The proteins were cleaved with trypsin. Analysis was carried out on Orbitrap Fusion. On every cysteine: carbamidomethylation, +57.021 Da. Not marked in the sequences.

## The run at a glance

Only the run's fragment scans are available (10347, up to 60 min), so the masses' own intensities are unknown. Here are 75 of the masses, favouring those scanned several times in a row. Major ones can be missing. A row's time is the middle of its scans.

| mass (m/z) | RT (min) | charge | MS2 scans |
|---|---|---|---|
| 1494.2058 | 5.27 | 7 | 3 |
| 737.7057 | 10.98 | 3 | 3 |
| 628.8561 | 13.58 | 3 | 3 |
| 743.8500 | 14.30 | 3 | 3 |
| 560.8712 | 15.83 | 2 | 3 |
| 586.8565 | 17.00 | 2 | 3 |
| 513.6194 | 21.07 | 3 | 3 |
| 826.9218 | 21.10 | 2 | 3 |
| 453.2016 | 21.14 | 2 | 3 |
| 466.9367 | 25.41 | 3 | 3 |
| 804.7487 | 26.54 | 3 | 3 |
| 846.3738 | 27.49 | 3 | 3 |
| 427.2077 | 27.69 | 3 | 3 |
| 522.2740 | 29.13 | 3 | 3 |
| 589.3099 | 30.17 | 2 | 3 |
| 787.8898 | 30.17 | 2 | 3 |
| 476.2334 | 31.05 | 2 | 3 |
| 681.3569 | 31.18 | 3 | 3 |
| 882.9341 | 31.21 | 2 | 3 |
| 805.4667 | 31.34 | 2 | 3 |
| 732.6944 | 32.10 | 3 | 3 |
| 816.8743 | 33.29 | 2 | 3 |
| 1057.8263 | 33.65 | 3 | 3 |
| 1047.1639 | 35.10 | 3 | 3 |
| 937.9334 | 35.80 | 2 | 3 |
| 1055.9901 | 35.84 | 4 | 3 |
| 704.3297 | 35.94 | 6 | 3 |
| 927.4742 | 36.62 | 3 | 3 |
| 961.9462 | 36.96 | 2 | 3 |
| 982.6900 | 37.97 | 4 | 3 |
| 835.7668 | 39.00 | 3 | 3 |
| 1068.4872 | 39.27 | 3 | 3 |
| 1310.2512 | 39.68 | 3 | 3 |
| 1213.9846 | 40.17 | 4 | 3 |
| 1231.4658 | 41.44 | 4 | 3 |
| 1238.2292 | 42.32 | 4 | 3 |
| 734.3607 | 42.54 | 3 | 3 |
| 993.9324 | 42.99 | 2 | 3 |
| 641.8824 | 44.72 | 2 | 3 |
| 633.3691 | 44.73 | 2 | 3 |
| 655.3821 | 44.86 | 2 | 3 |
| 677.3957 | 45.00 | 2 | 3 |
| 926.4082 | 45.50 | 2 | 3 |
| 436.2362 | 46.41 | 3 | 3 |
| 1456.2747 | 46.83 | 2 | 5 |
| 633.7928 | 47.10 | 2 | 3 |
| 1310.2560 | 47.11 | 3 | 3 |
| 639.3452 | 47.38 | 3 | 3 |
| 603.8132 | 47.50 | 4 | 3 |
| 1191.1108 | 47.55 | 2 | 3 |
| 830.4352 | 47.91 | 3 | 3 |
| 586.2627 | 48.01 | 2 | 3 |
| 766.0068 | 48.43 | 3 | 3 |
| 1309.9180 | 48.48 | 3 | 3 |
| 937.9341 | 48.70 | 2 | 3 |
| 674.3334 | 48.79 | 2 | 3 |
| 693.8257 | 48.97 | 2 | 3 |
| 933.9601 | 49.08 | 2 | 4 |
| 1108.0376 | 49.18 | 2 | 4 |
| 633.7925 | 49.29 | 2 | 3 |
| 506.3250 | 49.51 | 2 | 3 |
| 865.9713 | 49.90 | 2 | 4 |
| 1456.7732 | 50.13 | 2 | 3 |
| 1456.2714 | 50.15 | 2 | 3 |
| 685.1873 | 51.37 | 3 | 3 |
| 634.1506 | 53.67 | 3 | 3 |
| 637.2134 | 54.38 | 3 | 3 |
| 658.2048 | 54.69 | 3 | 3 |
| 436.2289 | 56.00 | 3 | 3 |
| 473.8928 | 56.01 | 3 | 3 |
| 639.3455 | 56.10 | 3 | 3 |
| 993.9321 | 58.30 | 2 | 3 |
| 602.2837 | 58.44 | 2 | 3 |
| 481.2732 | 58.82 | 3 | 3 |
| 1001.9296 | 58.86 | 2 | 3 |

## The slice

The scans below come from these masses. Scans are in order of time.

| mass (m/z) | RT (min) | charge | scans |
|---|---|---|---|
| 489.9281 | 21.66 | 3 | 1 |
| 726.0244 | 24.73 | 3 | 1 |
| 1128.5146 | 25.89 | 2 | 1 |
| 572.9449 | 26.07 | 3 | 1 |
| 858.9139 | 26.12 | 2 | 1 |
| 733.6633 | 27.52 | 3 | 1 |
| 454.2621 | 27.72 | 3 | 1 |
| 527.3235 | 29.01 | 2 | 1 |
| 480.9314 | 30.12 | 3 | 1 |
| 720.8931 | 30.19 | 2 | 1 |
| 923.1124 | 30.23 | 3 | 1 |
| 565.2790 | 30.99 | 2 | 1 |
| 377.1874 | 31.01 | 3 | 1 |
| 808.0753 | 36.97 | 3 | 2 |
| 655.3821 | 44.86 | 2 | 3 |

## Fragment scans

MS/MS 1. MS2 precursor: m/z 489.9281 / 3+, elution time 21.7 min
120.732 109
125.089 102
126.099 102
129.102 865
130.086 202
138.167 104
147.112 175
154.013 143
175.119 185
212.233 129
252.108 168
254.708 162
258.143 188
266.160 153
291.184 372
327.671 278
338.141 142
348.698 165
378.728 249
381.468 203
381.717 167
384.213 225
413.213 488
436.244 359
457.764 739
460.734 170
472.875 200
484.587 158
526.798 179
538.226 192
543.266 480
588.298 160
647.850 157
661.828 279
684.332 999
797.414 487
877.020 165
Proposed sequence: KYNHKIAAEHEK
Conf.: highly likely
Other contenders: -
Annotation: 684.332: y6; 129.102: y1-H2O; 413.213: y3; 797.414: y7; 543.266: b4; 661.828: y11-NH3++; 327.671: b5-NH3++; 384.213: b6-NH3++; 130.086: y1-NH3; 258.143: y2-H2O; 147.112: y1; 252.108: NH internal; 588.298: b10-NH3++; 266.160: HK internal

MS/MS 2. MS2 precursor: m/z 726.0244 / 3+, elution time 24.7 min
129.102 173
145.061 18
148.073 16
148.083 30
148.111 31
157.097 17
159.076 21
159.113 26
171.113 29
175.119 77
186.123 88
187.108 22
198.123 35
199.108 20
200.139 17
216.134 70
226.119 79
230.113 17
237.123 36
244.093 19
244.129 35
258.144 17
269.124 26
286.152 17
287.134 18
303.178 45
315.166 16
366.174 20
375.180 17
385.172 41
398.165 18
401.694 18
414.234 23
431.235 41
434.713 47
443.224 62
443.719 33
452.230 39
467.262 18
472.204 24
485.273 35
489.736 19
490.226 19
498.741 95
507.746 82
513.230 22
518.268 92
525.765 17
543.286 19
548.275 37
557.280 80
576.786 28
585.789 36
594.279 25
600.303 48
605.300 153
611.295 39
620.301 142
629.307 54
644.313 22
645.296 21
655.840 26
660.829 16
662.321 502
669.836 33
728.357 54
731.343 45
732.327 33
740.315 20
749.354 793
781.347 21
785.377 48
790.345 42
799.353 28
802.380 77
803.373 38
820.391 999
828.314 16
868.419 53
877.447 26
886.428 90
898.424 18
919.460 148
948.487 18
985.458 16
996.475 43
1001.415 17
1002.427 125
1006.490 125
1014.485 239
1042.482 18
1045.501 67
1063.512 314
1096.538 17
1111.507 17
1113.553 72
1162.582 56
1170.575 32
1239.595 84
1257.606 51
Proposed sequence: KSPTADQGTQVGSVASGSSQQR
Conf.: almost certain
Other contenders: -
Annotation: 820.391: y8; 749.354: y7; 662.321: y6; 1063.512: y11; 1014.485: b10; 605.300: y5; 919.460: y9; 620.301: b13-H2O++; 1006.490: y10; 498.741: b10-H2O++; 518.268: y4; 886.428: b9; 1239.595: b13-H2O; 507.746: b10++; 557.280: b11++; 226.119: VGS-H2O internal; 175.119: y1; 802.380: y8-H2O; 1113.553: b11; 216.134: b2; 1045.501: y11-H2O; 1162.582: y12; 629.307: b13++; 728.357: b7; 868.419: b9-H2O; 1257.606: b13; 600.303: b6; 785.377: b8; 434.713: b9-H2O++; 303.178: y2; 731.343: y7-H2O; 996.475: b10-H2O; 431.235: y3; 385.172: PTAD internal; 548.275: b11-H2O++; 585.789: b12++; 198.123: b2-H2O; 485.273: b5; 244.129: VGS internal; 443.719: b9++; 732.327: y7-NH3; 669.836: b14-H2O++; 1170.575: b12; 171.113: VA internal; 576.786: b12-H2O++; 269.124: QGT-H2O internal; 159.113: SV-CO internal; 414.234: b4; 187.108: SV internal; 513.230: PTADQ internal; 644.313: y6-H2O; 159.076: GT internal; 645.296: y6-NH3; 366.174: y7-H2O++; 199.108: b2-NH3; 244.093: DQ internal; 287.134: QGT internal; 467.262: b5-H2O; 401.694: y8-H2O++; 145.061: GS internal; 375.180: y7++; 286.152: y2-NH3; 230.113: TQ internal; 258.144: SVA internal; 157.097: b3++; 315.166: GSVA internal

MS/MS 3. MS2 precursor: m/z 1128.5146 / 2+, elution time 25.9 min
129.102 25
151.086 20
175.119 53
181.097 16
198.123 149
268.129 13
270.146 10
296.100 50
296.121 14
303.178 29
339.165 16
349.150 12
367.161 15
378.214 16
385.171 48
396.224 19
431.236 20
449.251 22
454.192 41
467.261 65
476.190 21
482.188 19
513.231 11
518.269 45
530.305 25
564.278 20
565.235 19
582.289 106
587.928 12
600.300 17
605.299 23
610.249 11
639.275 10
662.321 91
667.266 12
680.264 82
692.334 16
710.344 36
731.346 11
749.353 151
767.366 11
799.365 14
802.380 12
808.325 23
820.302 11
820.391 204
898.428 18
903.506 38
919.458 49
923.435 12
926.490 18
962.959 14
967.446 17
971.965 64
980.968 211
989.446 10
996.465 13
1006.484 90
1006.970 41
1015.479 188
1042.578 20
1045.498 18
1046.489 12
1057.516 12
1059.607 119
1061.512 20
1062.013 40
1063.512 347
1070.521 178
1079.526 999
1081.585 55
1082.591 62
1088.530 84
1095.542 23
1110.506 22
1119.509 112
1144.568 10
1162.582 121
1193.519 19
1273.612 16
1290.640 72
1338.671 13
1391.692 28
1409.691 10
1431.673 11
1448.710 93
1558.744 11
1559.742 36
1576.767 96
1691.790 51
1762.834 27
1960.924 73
Relative to scan 2, the neutral mass is about 79.96 Da heavier. Recurring here: scan 2's y5, y6, y7, y8, y9, y10, y11 and y12. Shifted by that mass: that scan's b2 to 296.100, b5 to 565.235, b6 to 680.264, b7 to 808.325, b11 to 1193.519.
Proposed sequence: KS[Phospho]PTADQGTQVGSVASGSSQQR
Conf.: highly likely
Other contenders: -
Annotation: 1079.526: precursor-H3PO4++; 1063.512: y11; 980.968: y20++; 820.391: y8; 1015.479: y21-H3PO4++; 749.353: y7; 198.123: b2-H3PO4; 1162.582: y12; 1119.509: precursor-H2O++; 582.289: b6-H3PO4; 1576.767: y16; 1448.710: y15; 662.321: y6; 1006.484: y10; 680.264: b6; 1960.924: y20; 1290.640: y13; 467.261: b5-H3PO4; 971.965: y20-H2O++; 175.119: y1; 1691.790: y17; 296.100: b2; 919.458: y9; 385.171: PTAD internal; 518.269: y4; 710.344: b7-H3PO4; 1559.742: y16-NH3; 303.178: y2; 1391.692: y14; 1762.834: y18; 1095.542: b11-H3PO4; 808.325: b7; 605.299: y5; 476.190: b4-H2O; 431.236: y3; 565.235: b5; 1193.519: b11; 396.224: b4-H3PO4; 1045.498: y11-H2O; 1273.612: y13-NH3; 996.465: b10-H3PO4; 1338.671: b14-H3PO4; 802.380: y8-H2O; 923.435: y19-H2O++; 1046.489: y11-NH3; 513.231: PTADQ internal; 1558.744: y16-H2O; 1431.673: y15-NH3; 731.346: y7-H2O; 767.366: b8-H3PO4; 1144.568: y12-H2O; 1409.691: b15-H3PO4; 270.146: PTA internal

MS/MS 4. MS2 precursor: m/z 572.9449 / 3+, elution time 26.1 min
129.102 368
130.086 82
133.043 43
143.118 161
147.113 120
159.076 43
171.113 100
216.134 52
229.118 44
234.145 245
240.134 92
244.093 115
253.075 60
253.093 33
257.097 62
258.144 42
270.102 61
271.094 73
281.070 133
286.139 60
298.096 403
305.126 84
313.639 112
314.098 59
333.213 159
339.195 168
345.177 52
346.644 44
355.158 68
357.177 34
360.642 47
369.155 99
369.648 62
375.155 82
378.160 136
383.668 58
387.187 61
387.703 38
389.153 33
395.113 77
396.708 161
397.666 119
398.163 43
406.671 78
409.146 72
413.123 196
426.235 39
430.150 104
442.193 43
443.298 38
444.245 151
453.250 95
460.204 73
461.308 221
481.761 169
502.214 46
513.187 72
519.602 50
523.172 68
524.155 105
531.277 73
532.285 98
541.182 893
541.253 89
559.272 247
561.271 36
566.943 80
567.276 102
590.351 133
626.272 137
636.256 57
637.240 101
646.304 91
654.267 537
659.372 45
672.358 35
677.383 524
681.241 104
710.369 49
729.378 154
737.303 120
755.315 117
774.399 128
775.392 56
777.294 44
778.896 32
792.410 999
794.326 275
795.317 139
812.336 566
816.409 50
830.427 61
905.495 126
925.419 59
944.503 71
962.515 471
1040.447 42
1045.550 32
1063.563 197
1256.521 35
Proposed sequence: CHDQLTGLDSEKVSK
Conf.: almost certain
Other contenders: -
Annotation: 792.410: y7; 541.182: b4; 812.336: b7; 654.267: b5; 677.383: y6; 962.515: y9; 298.096: b2; 129.102: y1-H2O; 794.326: b7-H2O; 234.145: y2; 461.308: y4; 1063.563: y10; 413.123: b3; 481.761: y9++; 339.195: y6++; 396.708: y7++; 143.118: GL-CO internal; 333.213: y3; 444.245: y8-H2O++; 626.272: a5; 378.160: b6++; 590.351: y5; 774.399: y7-H2O; 905.495: y8; 147.113: y1; 737.303: b6-H2O; 397.666: b7-H2O++; 755.315: b6; 244.093: DQ internal; 524.155: b4-NH3; 567.276: precursor-H2O+++ iso1; 637.240: b5-NH3; 171.113: GL internal; 369.155: b6-H2O++; 532.285: y10++; 453.250: y8++; 240.134: EK-H2O internal; 130.086: y1-NH3; 566.943: precursor-H2O+++; 406.671: b7++; 395.113: b3-H2O; 271.094: b4++; 460.204: DSEK internal; 513.187: a4; 944.503: y9-H2O; 523.172: b4-H2O; 369.648: b6-NH3++; 387.187: TGLD internal; 270.102: a2; 286.139: GLD internal; 925.419: b8; 636.256: b5-H2O; 345.177: SEK internal; 216.134: y2-H2O; 519.602: y14+++; 710.369: y13++; 659.372: y6-H2O; 229.118: LD internal; 159.076: TG internal; 398.163: b7-NH3++; 133.043: a1; 258.144: EK internal; 1040.447: b9; 443.298: y4-H2O; 387.703: y7-H2O++; 1256.521: b11; 357.177: DQL internal; 253.093: HD internal; 778.896: y14++; 1045.550: y10-H2O

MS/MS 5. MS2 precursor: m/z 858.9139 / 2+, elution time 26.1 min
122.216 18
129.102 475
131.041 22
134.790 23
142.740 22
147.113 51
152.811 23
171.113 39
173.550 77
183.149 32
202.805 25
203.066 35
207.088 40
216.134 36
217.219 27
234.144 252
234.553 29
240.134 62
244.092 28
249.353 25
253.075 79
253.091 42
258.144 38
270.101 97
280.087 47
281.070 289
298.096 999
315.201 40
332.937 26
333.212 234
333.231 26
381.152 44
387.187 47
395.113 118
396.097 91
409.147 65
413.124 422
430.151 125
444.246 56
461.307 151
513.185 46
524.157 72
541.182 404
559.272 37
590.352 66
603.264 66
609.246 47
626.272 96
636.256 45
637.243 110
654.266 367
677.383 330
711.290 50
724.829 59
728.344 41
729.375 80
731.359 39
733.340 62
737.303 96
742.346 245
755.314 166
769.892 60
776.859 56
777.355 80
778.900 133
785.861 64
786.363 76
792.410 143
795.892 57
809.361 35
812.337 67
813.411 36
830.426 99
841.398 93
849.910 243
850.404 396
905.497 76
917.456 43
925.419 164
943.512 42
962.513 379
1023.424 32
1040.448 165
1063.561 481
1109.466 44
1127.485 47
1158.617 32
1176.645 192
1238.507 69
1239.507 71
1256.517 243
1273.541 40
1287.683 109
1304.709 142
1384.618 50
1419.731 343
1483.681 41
The same neutral mass as scan 4, in a different charge state and at about the same time. Recurring here: scan 4's y4, y5, y6, y7, y8, y9, y10 and y14++.
Proposed sequence: CHDQLTGLDSEKVSK
Conf.: almost certain
Other contenders: -
Annotation: 298.096: b2; 1063.561: y10; 129.102: y1-H2O; 413.124: b3; 541.182: b4; 850.404: precursor-NH3++; 962.513: y9; 654.266: b5; 1419.731: y13; 677.383: y6; 234.144: y2; 742.346: b13++; 1256.517: b11; 849.910: precursor-H2O++; 333.212: y3; 1176.645: y11; 755.314: b6; 1040.448: b9; 925.419: b8; 461.307: y4; 792.410: y7; 1304.709: y12; 778.900: y14++; 395.113: b3-H2O; 637.243: b5-NH3; 1287.683: y12-NH3; 270.101: a2; 626.272: a5; 737.303: b6-H2O; 777.355: b14-NH3++; 786.363: b14++ iso1; 905.497: y8; 524.157: b4-NH3; 1239.507: b11-H2O iso1; 1238.507: b11-H2O; 812.337: b7; 590.352: y5; 785.861: b14++; 733.340: b13-H2O++; 240.134: EK-H2O internal; 769.892: y14-H2O++; 444.246: y8-H2O++; 776.859: b14-H2O++; 147.113: y1; 1384.618: b12; 1127.485: b10; 280.087: b2-H2O; 387.187: TGLD internal; 513.185: a4; 636.256: b5-H2O; 1109.466: b10-H2O; 381.152: HDQ internal; 253.091: HD internal; 1483.681: b13; 315.201: y3-H2O; 171.113: GL internal; 258.144: EK internal; 216.134: y2-H2O; 203.066: DS internal; 1023.424: b9-NH3; 244.092: DQ internal

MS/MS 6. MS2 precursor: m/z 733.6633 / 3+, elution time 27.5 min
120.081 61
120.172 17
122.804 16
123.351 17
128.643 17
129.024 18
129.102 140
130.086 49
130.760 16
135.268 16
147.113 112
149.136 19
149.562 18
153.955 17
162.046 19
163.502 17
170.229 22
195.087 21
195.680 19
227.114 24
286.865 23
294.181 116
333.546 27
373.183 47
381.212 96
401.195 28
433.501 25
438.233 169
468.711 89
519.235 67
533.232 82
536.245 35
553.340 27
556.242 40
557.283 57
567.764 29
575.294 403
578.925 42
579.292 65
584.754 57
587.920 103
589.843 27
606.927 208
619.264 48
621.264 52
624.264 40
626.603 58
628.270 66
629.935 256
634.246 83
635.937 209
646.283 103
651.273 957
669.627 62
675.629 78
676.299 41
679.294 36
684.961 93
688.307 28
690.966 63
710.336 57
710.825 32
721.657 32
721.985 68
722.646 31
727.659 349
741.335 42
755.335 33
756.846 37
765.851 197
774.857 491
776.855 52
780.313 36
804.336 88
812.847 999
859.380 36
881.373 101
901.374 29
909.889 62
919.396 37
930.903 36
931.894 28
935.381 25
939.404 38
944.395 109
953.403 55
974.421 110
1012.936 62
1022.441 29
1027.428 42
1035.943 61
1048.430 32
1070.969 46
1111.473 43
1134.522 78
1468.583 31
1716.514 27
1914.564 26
Proposed sequence: no confident match

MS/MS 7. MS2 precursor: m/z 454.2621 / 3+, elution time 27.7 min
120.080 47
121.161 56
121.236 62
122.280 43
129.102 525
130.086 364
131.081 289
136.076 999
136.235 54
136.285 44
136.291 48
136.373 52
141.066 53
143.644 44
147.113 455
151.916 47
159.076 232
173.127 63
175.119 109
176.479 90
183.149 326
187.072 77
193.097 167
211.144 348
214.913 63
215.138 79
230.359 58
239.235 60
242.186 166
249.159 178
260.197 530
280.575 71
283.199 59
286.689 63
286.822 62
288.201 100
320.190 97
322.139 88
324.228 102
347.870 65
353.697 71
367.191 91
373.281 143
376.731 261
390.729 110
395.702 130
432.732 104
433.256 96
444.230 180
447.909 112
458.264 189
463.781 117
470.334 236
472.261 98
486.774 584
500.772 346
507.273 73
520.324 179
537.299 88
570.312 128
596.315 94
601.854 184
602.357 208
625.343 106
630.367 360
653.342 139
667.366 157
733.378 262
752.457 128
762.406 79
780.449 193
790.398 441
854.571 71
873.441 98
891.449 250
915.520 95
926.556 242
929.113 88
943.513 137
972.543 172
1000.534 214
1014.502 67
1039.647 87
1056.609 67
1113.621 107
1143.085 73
Proposed sequence: TGYIYRHPLIK
Conf.: almost certain
Other contenders: -
Annotation: 136.076: imm Y; 260.197: y2; 129.102: y1-H2O; 147.113: y1; 130.086: y1-NH3; 630.367: y10++; 131.081: a2; 891.449: b7; 926.556: y7; 470.334: y4; 159.076: b2; 602.357: y9++ iso1; 601.854: y9++; 520.324: y8++; 242.186: y2-H2O; 373.281: y3; 570.312: IYRH internal; 463.781: y7++; 324.228: PLI internal; 873.441: b7-H2O; 433.256: IYR internal; 596.315: YIYR internal; 322.139: b3; 1039.647: y8; 141.066: b2-H2O

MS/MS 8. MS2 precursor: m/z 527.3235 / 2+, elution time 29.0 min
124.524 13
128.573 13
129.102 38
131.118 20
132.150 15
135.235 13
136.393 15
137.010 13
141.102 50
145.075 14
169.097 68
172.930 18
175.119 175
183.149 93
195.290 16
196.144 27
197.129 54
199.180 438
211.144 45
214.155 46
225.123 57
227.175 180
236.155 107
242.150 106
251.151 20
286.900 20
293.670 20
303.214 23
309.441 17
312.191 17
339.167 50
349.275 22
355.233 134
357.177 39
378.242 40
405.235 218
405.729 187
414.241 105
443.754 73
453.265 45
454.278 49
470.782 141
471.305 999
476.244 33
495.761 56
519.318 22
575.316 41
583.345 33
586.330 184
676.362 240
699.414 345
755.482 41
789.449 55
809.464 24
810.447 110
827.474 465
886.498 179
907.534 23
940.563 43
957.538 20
Proposed sequence: LLQLDPAKR
Conf.: almost certain
Other contenders: -
Annotation: 471.305: y4; 827.474: y7; 199.180: a2; 699.414: y6; 405.235: y7-H2O++; 405.729: y7-NH3++; 586.330: y5; 227.175: b2; 175.119: y1; 470.782: y8++; 355.233: b3; 810.447: y7-NH3; 236.155: y4++; 242.150: LQ internal; 414.241: y7++; 169.097: PA internal; 141.102: PA-CO internal; 454.278: y4-NH3; 214.155: LQ-CO internal; 940.563: y8; 357.177: QLD internal; 583.345: b5; 809.464: y7-H2O; 303.214: y2; 293.670: y5++
Further peaks fit a co-eluting peptide: ASITNIPPLTEGNKK/3 at m/z 528.30, with 575.316: y5; 676.362: y6; 789.449: y7; 886.498: y8

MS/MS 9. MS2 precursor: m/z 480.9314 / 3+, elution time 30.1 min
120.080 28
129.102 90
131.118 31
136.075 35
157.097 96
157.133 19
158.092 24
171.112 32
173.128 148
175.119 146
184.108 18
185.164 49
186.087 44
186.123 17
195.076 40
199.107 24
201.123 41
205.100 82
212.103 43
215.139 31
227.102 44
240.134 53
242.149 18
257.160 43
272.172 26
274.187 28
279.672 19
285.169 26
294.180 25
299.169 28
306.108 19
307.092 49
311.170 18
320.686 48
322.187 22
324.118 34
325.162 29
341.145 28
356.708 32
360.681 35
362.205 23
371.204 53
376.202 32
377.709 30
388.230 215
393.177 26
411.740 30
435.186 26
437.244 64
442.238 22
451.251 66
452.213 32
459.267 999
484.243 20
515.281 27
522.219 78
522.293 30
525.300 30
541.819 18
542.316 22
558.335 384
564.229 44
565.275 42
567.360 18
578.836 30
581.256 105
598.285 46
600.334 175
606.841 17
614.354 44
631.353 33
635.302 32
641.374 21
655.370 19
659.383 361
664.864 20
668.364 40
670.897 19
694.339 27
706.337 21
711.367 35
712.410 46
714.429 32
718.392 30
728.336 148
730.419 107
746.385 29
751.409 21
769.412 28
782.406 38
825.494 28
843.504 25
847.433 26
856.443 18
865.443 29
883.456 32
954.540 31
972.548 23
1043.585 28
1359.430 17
Proposed sequence: NPEKELATVANVR
Conf.: almost certain
Other contenders: -
Annotation: 459.267: y4; 558.335: y5; 659.383: y6; 388.230: y3; 173.128: TV-CO internal; 175.119: y1; 730.419: y7; 581.256: b5-NH3; 371.204: y3-NH3; 712.410: y7-H2O; 598.285: b5; 186.087: AN internal; 227.102: PE internal; 257.160: y2-NH3; 212.103: b2; 201.123: TV internal; 668.364: PEKELA internal; 195.076: b2-NH3; 782.406: b7; 711.367: b6; 324.118: b3-NH3; 883.456: b8; 452.213: b4-NH3; 356.708: y7-H2O++; 171.112: VA internal; 954.540: y9-H2O; 865.443: b8-H2O; 274.187: y2; 341.145: b3; 825.494: y8-H2O; 694.339: b6-NH3; 843.504: y8; 199.107: PE-CO internal; 158.092: y1-NH3; 972.548: y9; 542.316: y10-NH3++; 641.374: y6-H2O; 484.243: PEKE internal; 279.672: y5++; 184.108: a2; 541.819: y10-H2O++

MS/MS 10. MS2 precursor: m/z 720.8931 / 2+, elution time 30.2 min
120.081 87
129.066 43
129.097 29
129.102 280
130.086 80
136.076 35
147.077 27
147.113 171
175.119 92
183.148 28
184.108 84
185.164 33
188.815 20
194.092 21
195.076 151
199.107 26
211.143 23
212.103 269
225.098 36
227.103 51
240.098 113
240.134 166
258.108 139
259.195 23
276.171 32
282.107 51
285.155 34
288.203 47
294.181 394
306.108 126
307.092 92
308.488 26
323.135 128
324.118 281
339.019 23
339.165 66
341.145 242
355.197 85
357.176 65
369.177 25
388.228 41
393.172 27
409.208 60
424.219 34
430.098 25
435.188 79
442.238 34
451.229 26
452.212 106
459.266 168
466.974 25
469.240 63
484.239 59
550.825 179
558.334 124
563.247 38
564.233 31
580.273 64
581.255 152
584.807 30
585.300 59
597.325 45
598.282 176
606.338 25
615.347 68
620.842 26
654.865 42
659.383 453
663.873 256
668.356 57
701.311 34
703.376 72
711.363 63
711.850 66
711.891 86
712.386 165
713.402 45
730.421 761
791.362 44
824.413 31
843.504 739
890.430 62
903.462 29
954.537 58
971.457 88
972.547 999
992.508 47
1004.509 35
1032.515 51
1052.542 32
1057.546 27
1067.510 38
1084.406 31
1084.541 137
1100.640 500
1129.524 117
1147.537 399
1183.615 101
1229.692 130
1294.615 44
Same neutral mass as scan 9, at another charge and at about the same time. Recurring here: that scan's y1, y3, y4, y5, y6, y7, y8 and y9.
Proposed sequence: NPEKELATVANVR
Conf.: almost certain
Other contenders: -
Annotation: 972.547: y9; 730.421: y7; 843.504: y8; 1100.640: y10; 659.383: y6; 324.118: b3-NH3; 212.103: b2; 663.873: y12++; 341.145: b3; 550.825: y10++; 598.282: b5; 459.266: y4; 712.386: precursor-NH3++; 581.255: b5-NH3; 195.076: b2-NH3; 1229.692: y11; 323.135: b3-H2O; 558.334: y5; 452.212: b4-NH3; 175.119: y1; 711.891: precursor-H2O++; 355.197: PEK internal; 184.108: a2; 615.347: y11++; 580.273: b5-H2O; 711.363: b6; 469.240: b4; 484.239: PEKE internal; 954.537: y9-H2O; 227.103: PE internal; 597.325: PEKEL internal; 654.865: y12-H2O++; 388.228: y3; 285.155: VAN internal; 199.107: PE-CO internal; 451.229: b4-H2O; 606.338: y11-H2O++; 194.092: b2-H2O

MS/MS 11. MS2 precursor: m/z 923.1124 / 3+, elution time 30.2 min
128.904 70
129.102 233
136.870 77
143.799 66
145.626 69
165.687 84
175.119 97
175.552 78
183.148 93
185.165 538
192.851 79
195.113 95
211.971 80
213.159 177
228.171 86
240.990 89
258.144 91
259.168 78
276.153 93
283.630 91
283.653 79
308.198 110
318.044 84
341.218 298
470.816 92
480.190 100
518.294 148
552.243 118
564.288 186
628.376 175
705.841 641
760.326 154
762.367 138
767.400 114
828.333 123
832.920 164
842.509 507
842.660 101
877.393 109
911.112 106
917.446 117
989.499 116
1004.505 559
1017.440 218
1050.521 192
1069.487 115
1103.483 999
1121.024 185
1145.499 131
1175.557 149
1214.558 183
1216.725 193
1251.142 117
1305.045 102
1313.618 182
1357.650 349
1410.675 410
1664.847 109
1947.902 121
Proposed sequence: VIQWATYHKDDPPLPEDDENKEK
Conf.: highly likely
Other contenders: -
Annotation: 1103.483: y9; 705.841: y12++; 185.165: a2; 1410.675: y12; 1357.650: b11; 341.218: b3; 129.102: y1-H2O; 1121.024: y19++; 1313.618: y11; 213.159: b2; 832.920: b14++; 518.294: y4; 762.367: y6; 552.243: y9++; 917.446: precursor-NH3+++; 308.198: PPL internal; 877.393: y7; 1664.847: b14; 195.113: PP internal; 276.153: y2; 258.144: y2-H2O

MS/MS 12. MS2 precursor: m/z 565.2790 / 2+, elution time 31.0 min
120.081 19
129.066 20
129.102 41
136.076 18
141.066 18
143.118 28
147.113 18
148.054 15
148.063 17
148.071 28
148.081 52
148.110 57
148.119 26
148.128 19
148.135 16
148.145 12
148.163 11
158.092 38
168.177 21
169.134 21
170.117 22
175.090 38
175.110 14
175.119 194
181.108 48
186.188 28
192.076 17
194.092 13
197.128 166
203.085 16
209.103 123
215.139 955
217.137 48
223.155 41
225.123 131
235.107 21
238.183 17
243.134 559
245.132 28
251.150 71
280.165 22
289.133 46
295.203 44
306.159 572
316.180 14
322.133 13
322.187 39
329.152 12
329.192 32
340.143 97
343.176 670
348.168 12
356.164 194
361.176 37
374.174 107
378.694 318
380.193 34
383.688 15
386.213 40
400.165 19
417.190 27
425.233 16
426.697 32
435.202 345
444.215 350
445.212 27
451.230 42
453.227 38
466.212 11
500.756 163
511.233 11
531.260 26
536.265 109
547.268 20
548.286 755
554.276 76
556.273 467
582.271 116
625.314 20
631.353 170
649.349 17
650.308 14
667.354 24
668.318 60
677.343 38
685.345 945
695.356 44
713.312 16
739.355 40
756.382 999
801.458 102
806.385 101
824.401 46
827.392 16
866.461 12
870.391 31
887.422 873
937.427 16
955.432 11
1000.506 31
Proposed sequence: ELMAHLEMR
Conf.: almost certain
Other contenders: -
Annotation: 756.382: y6; 215.139: a2; 685.345: y5; 887.422: y7; 548.286: y4; 343.176: y5++; 306.159: y2; 243.134: b2; 556.273: precursor-H2O++; 444.215: y7++; 435.202: y3; 378.694: y6++; 175.119: y1; 356.164: b3-H2O; 500.756: y8++; 225.123: b2-H2O; 209.103: AH internal; 582.271: b5; 374.174: b3; 806.385: b7-H2O; 340.143: MAH internal; 554.276: a5; 251.150: HL internal; 668.318: y5-NH3; 217.137: LM-CO internal; 181.108: AH-CO internal; 824.401: b7; 289.133: y2-NH3; 695.356: b6; 451.230: AHLE internal; 223.155: HL-CO internal; 739.355: y6-NH3; 322.187: AHL internal; 453.227: LMAH internal; 677.343: b6-H2O; 158.092: y1-NH3; 175.090: MA-CO internal; 380.193: HLE internal; 1000.506: y8; 870.391: y7-NH3; 245.132: LM internal; 445.212: b4; 417.190: y3-H2O; 531.260: y4-NH3; 937.427: b8-H2O; 203.085: MA internal; 511.233: HLEM internal; 955.432: b8

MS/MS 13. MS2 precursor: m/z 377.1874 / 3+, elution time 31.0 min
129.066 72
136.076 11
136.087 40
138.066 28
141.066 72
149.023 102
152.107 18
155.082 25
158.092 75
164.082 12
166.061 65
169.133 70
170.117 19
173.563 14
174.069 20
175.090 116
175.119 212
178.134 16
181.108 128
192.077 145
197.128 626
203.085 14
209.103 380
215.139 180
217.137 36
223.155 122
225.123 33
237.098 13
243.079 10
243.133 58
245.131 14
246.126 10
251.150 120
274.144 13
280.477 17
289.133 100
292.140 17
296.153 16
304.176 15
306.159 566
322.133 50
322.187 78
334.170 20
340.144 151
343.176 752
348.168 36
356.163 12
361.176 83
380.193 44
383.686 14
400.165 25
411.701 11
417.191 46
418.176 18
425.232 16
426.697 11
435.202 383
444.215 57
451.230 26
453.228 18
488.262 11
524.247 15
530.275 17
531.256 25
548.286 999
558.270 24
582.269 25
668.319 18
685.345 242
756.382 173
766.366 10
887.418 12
The same neutral mass as scan 12, at another charge and at about the same time. The peaks in common include scan 12's y2, y3, y4, y5, y5++, y6, y7 and y7++.
Proposed sequence: ELMAHLEMR
Conf.: almost certain
Other contenders: -
Annotation: 548.286: y4; 343.176: y5++; 306.159: y2; 435.202: y3; 209.103: AH internal; 685.345: y5; 175.119: y1; 215.139: a2; 756.382: y6; 340.144: MAH internal; 181.108: AH-CO internal; 223.155: HL-CO internal; 251.150: HL internal; 175.090: MA-CO internal; 289.133: y2-NH3; 322.187: AHL internal; 158.092: y1-NH3; 243.133: b2; 444.215: y7++; 417.191: y3-H2O; 380.193: HLE internal; 217.137: LM-CO internal; 225.123: b2-H2O; 451.230: AHLE internal; 531.256: y4-NH3; 582.269: b5; 334.170: y5-H2O++; 453.228: LMAH internal; 668.319: y5-NH3; 418.176: y3-NH3; 530.275: y4-H2O; 245.131: LM internal; 203.085: MA internal; 887.418: y7; 356.163: b3-H2O

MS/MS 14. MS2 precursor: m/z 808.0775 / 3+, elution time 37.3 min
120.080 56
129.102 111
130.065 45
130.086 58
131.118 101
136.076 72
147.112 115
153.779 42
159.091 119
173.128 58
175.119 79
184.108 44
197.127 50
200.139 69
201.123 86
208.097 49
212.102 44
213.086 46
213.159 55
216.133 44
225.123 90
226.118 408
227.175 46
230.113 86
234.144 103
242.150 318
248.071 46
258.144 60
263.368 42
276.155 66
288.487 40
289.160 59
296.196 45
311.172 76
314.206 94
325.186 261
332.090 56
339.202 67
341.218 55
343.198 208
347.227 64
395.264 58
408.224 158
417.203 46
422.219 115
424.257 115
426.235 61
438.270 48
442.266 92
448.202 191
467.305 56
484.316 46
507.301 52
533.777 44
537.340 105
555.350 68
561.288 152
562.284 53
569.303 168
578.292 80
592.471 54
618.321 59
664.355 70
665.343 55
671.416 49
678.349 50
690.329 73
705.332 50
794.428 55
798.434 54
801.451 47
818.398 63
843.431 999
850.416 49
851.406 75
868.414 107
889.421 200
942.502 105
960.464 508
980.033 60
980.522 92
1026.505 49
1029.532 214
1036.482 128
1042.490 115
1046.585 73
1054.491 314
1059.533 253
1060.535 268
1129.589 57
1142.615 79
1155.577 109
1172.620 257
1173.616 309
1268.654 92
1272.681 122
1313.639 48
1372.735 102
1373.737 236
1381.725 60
Proposed sequence: LVHTNSDTWPQISVPQISEGGR at M+1
Conf.: highly likely
Other contenders: -
Annotation: 843.431: y8; 1054.491: b9; 325.186: VPQ internal; 1029.532: y10; 1036.482: b9-H2O; 159.091: imm W; 422.219: y8++; 868.414: b8; 942.502: y9; 1142.615: y11; 175.119: y1; 339.202: PQI internal; 426.235: PQIS internal; 289.160: y3; 618.321: y6; 213.159: b2; 1026.505: a9; 438.270: VPQI internal

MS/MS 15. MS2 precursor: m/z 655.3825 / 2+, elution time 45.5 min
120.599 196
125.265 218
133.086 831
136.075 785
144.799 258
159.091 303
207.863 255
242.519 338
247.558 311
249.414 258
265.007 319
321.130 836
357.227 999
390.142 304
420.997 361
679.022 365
Proposed sequence: no reliable match

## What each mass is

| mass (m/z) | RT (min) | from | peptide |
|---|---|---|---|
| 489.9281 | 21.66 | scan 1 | KYNHKIAAEHEK |
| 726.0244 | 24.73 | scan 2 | KSPTADQGTQVGSVASGSSQQR |
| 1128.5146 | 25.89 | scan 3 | KS[Phospho]PTADQGTQVGSVASGSSQQR |
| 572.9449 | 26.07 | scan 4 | CHDQLTGLDSEKVSK |
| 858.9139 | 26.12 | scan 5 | CHDQLTGLDSEKVSK |
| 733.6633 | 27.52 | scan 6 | unassigned |
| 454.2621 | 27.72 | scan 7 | TGYIYRHPLIK |
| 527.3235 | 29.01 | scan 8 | LLQLDPAKR |
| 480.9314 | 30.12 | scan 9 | NPEKELATVANVR |
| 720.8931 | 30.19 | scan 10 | NPEKELATVANVR |
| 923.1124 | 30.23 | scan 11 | VIQWATYHKDDPPLPEDDENKEK |
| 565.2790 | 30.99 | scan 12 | ELMAHLEMR |
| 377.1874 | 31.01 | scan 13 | ELMAHLEMR |
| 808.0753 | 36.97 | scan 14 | LVHTNSDTWPQISVPQISEGGR at M+1 |
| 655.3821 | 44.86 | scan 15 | probably an ethoxylated polymer, in a series with steps of C2H4O |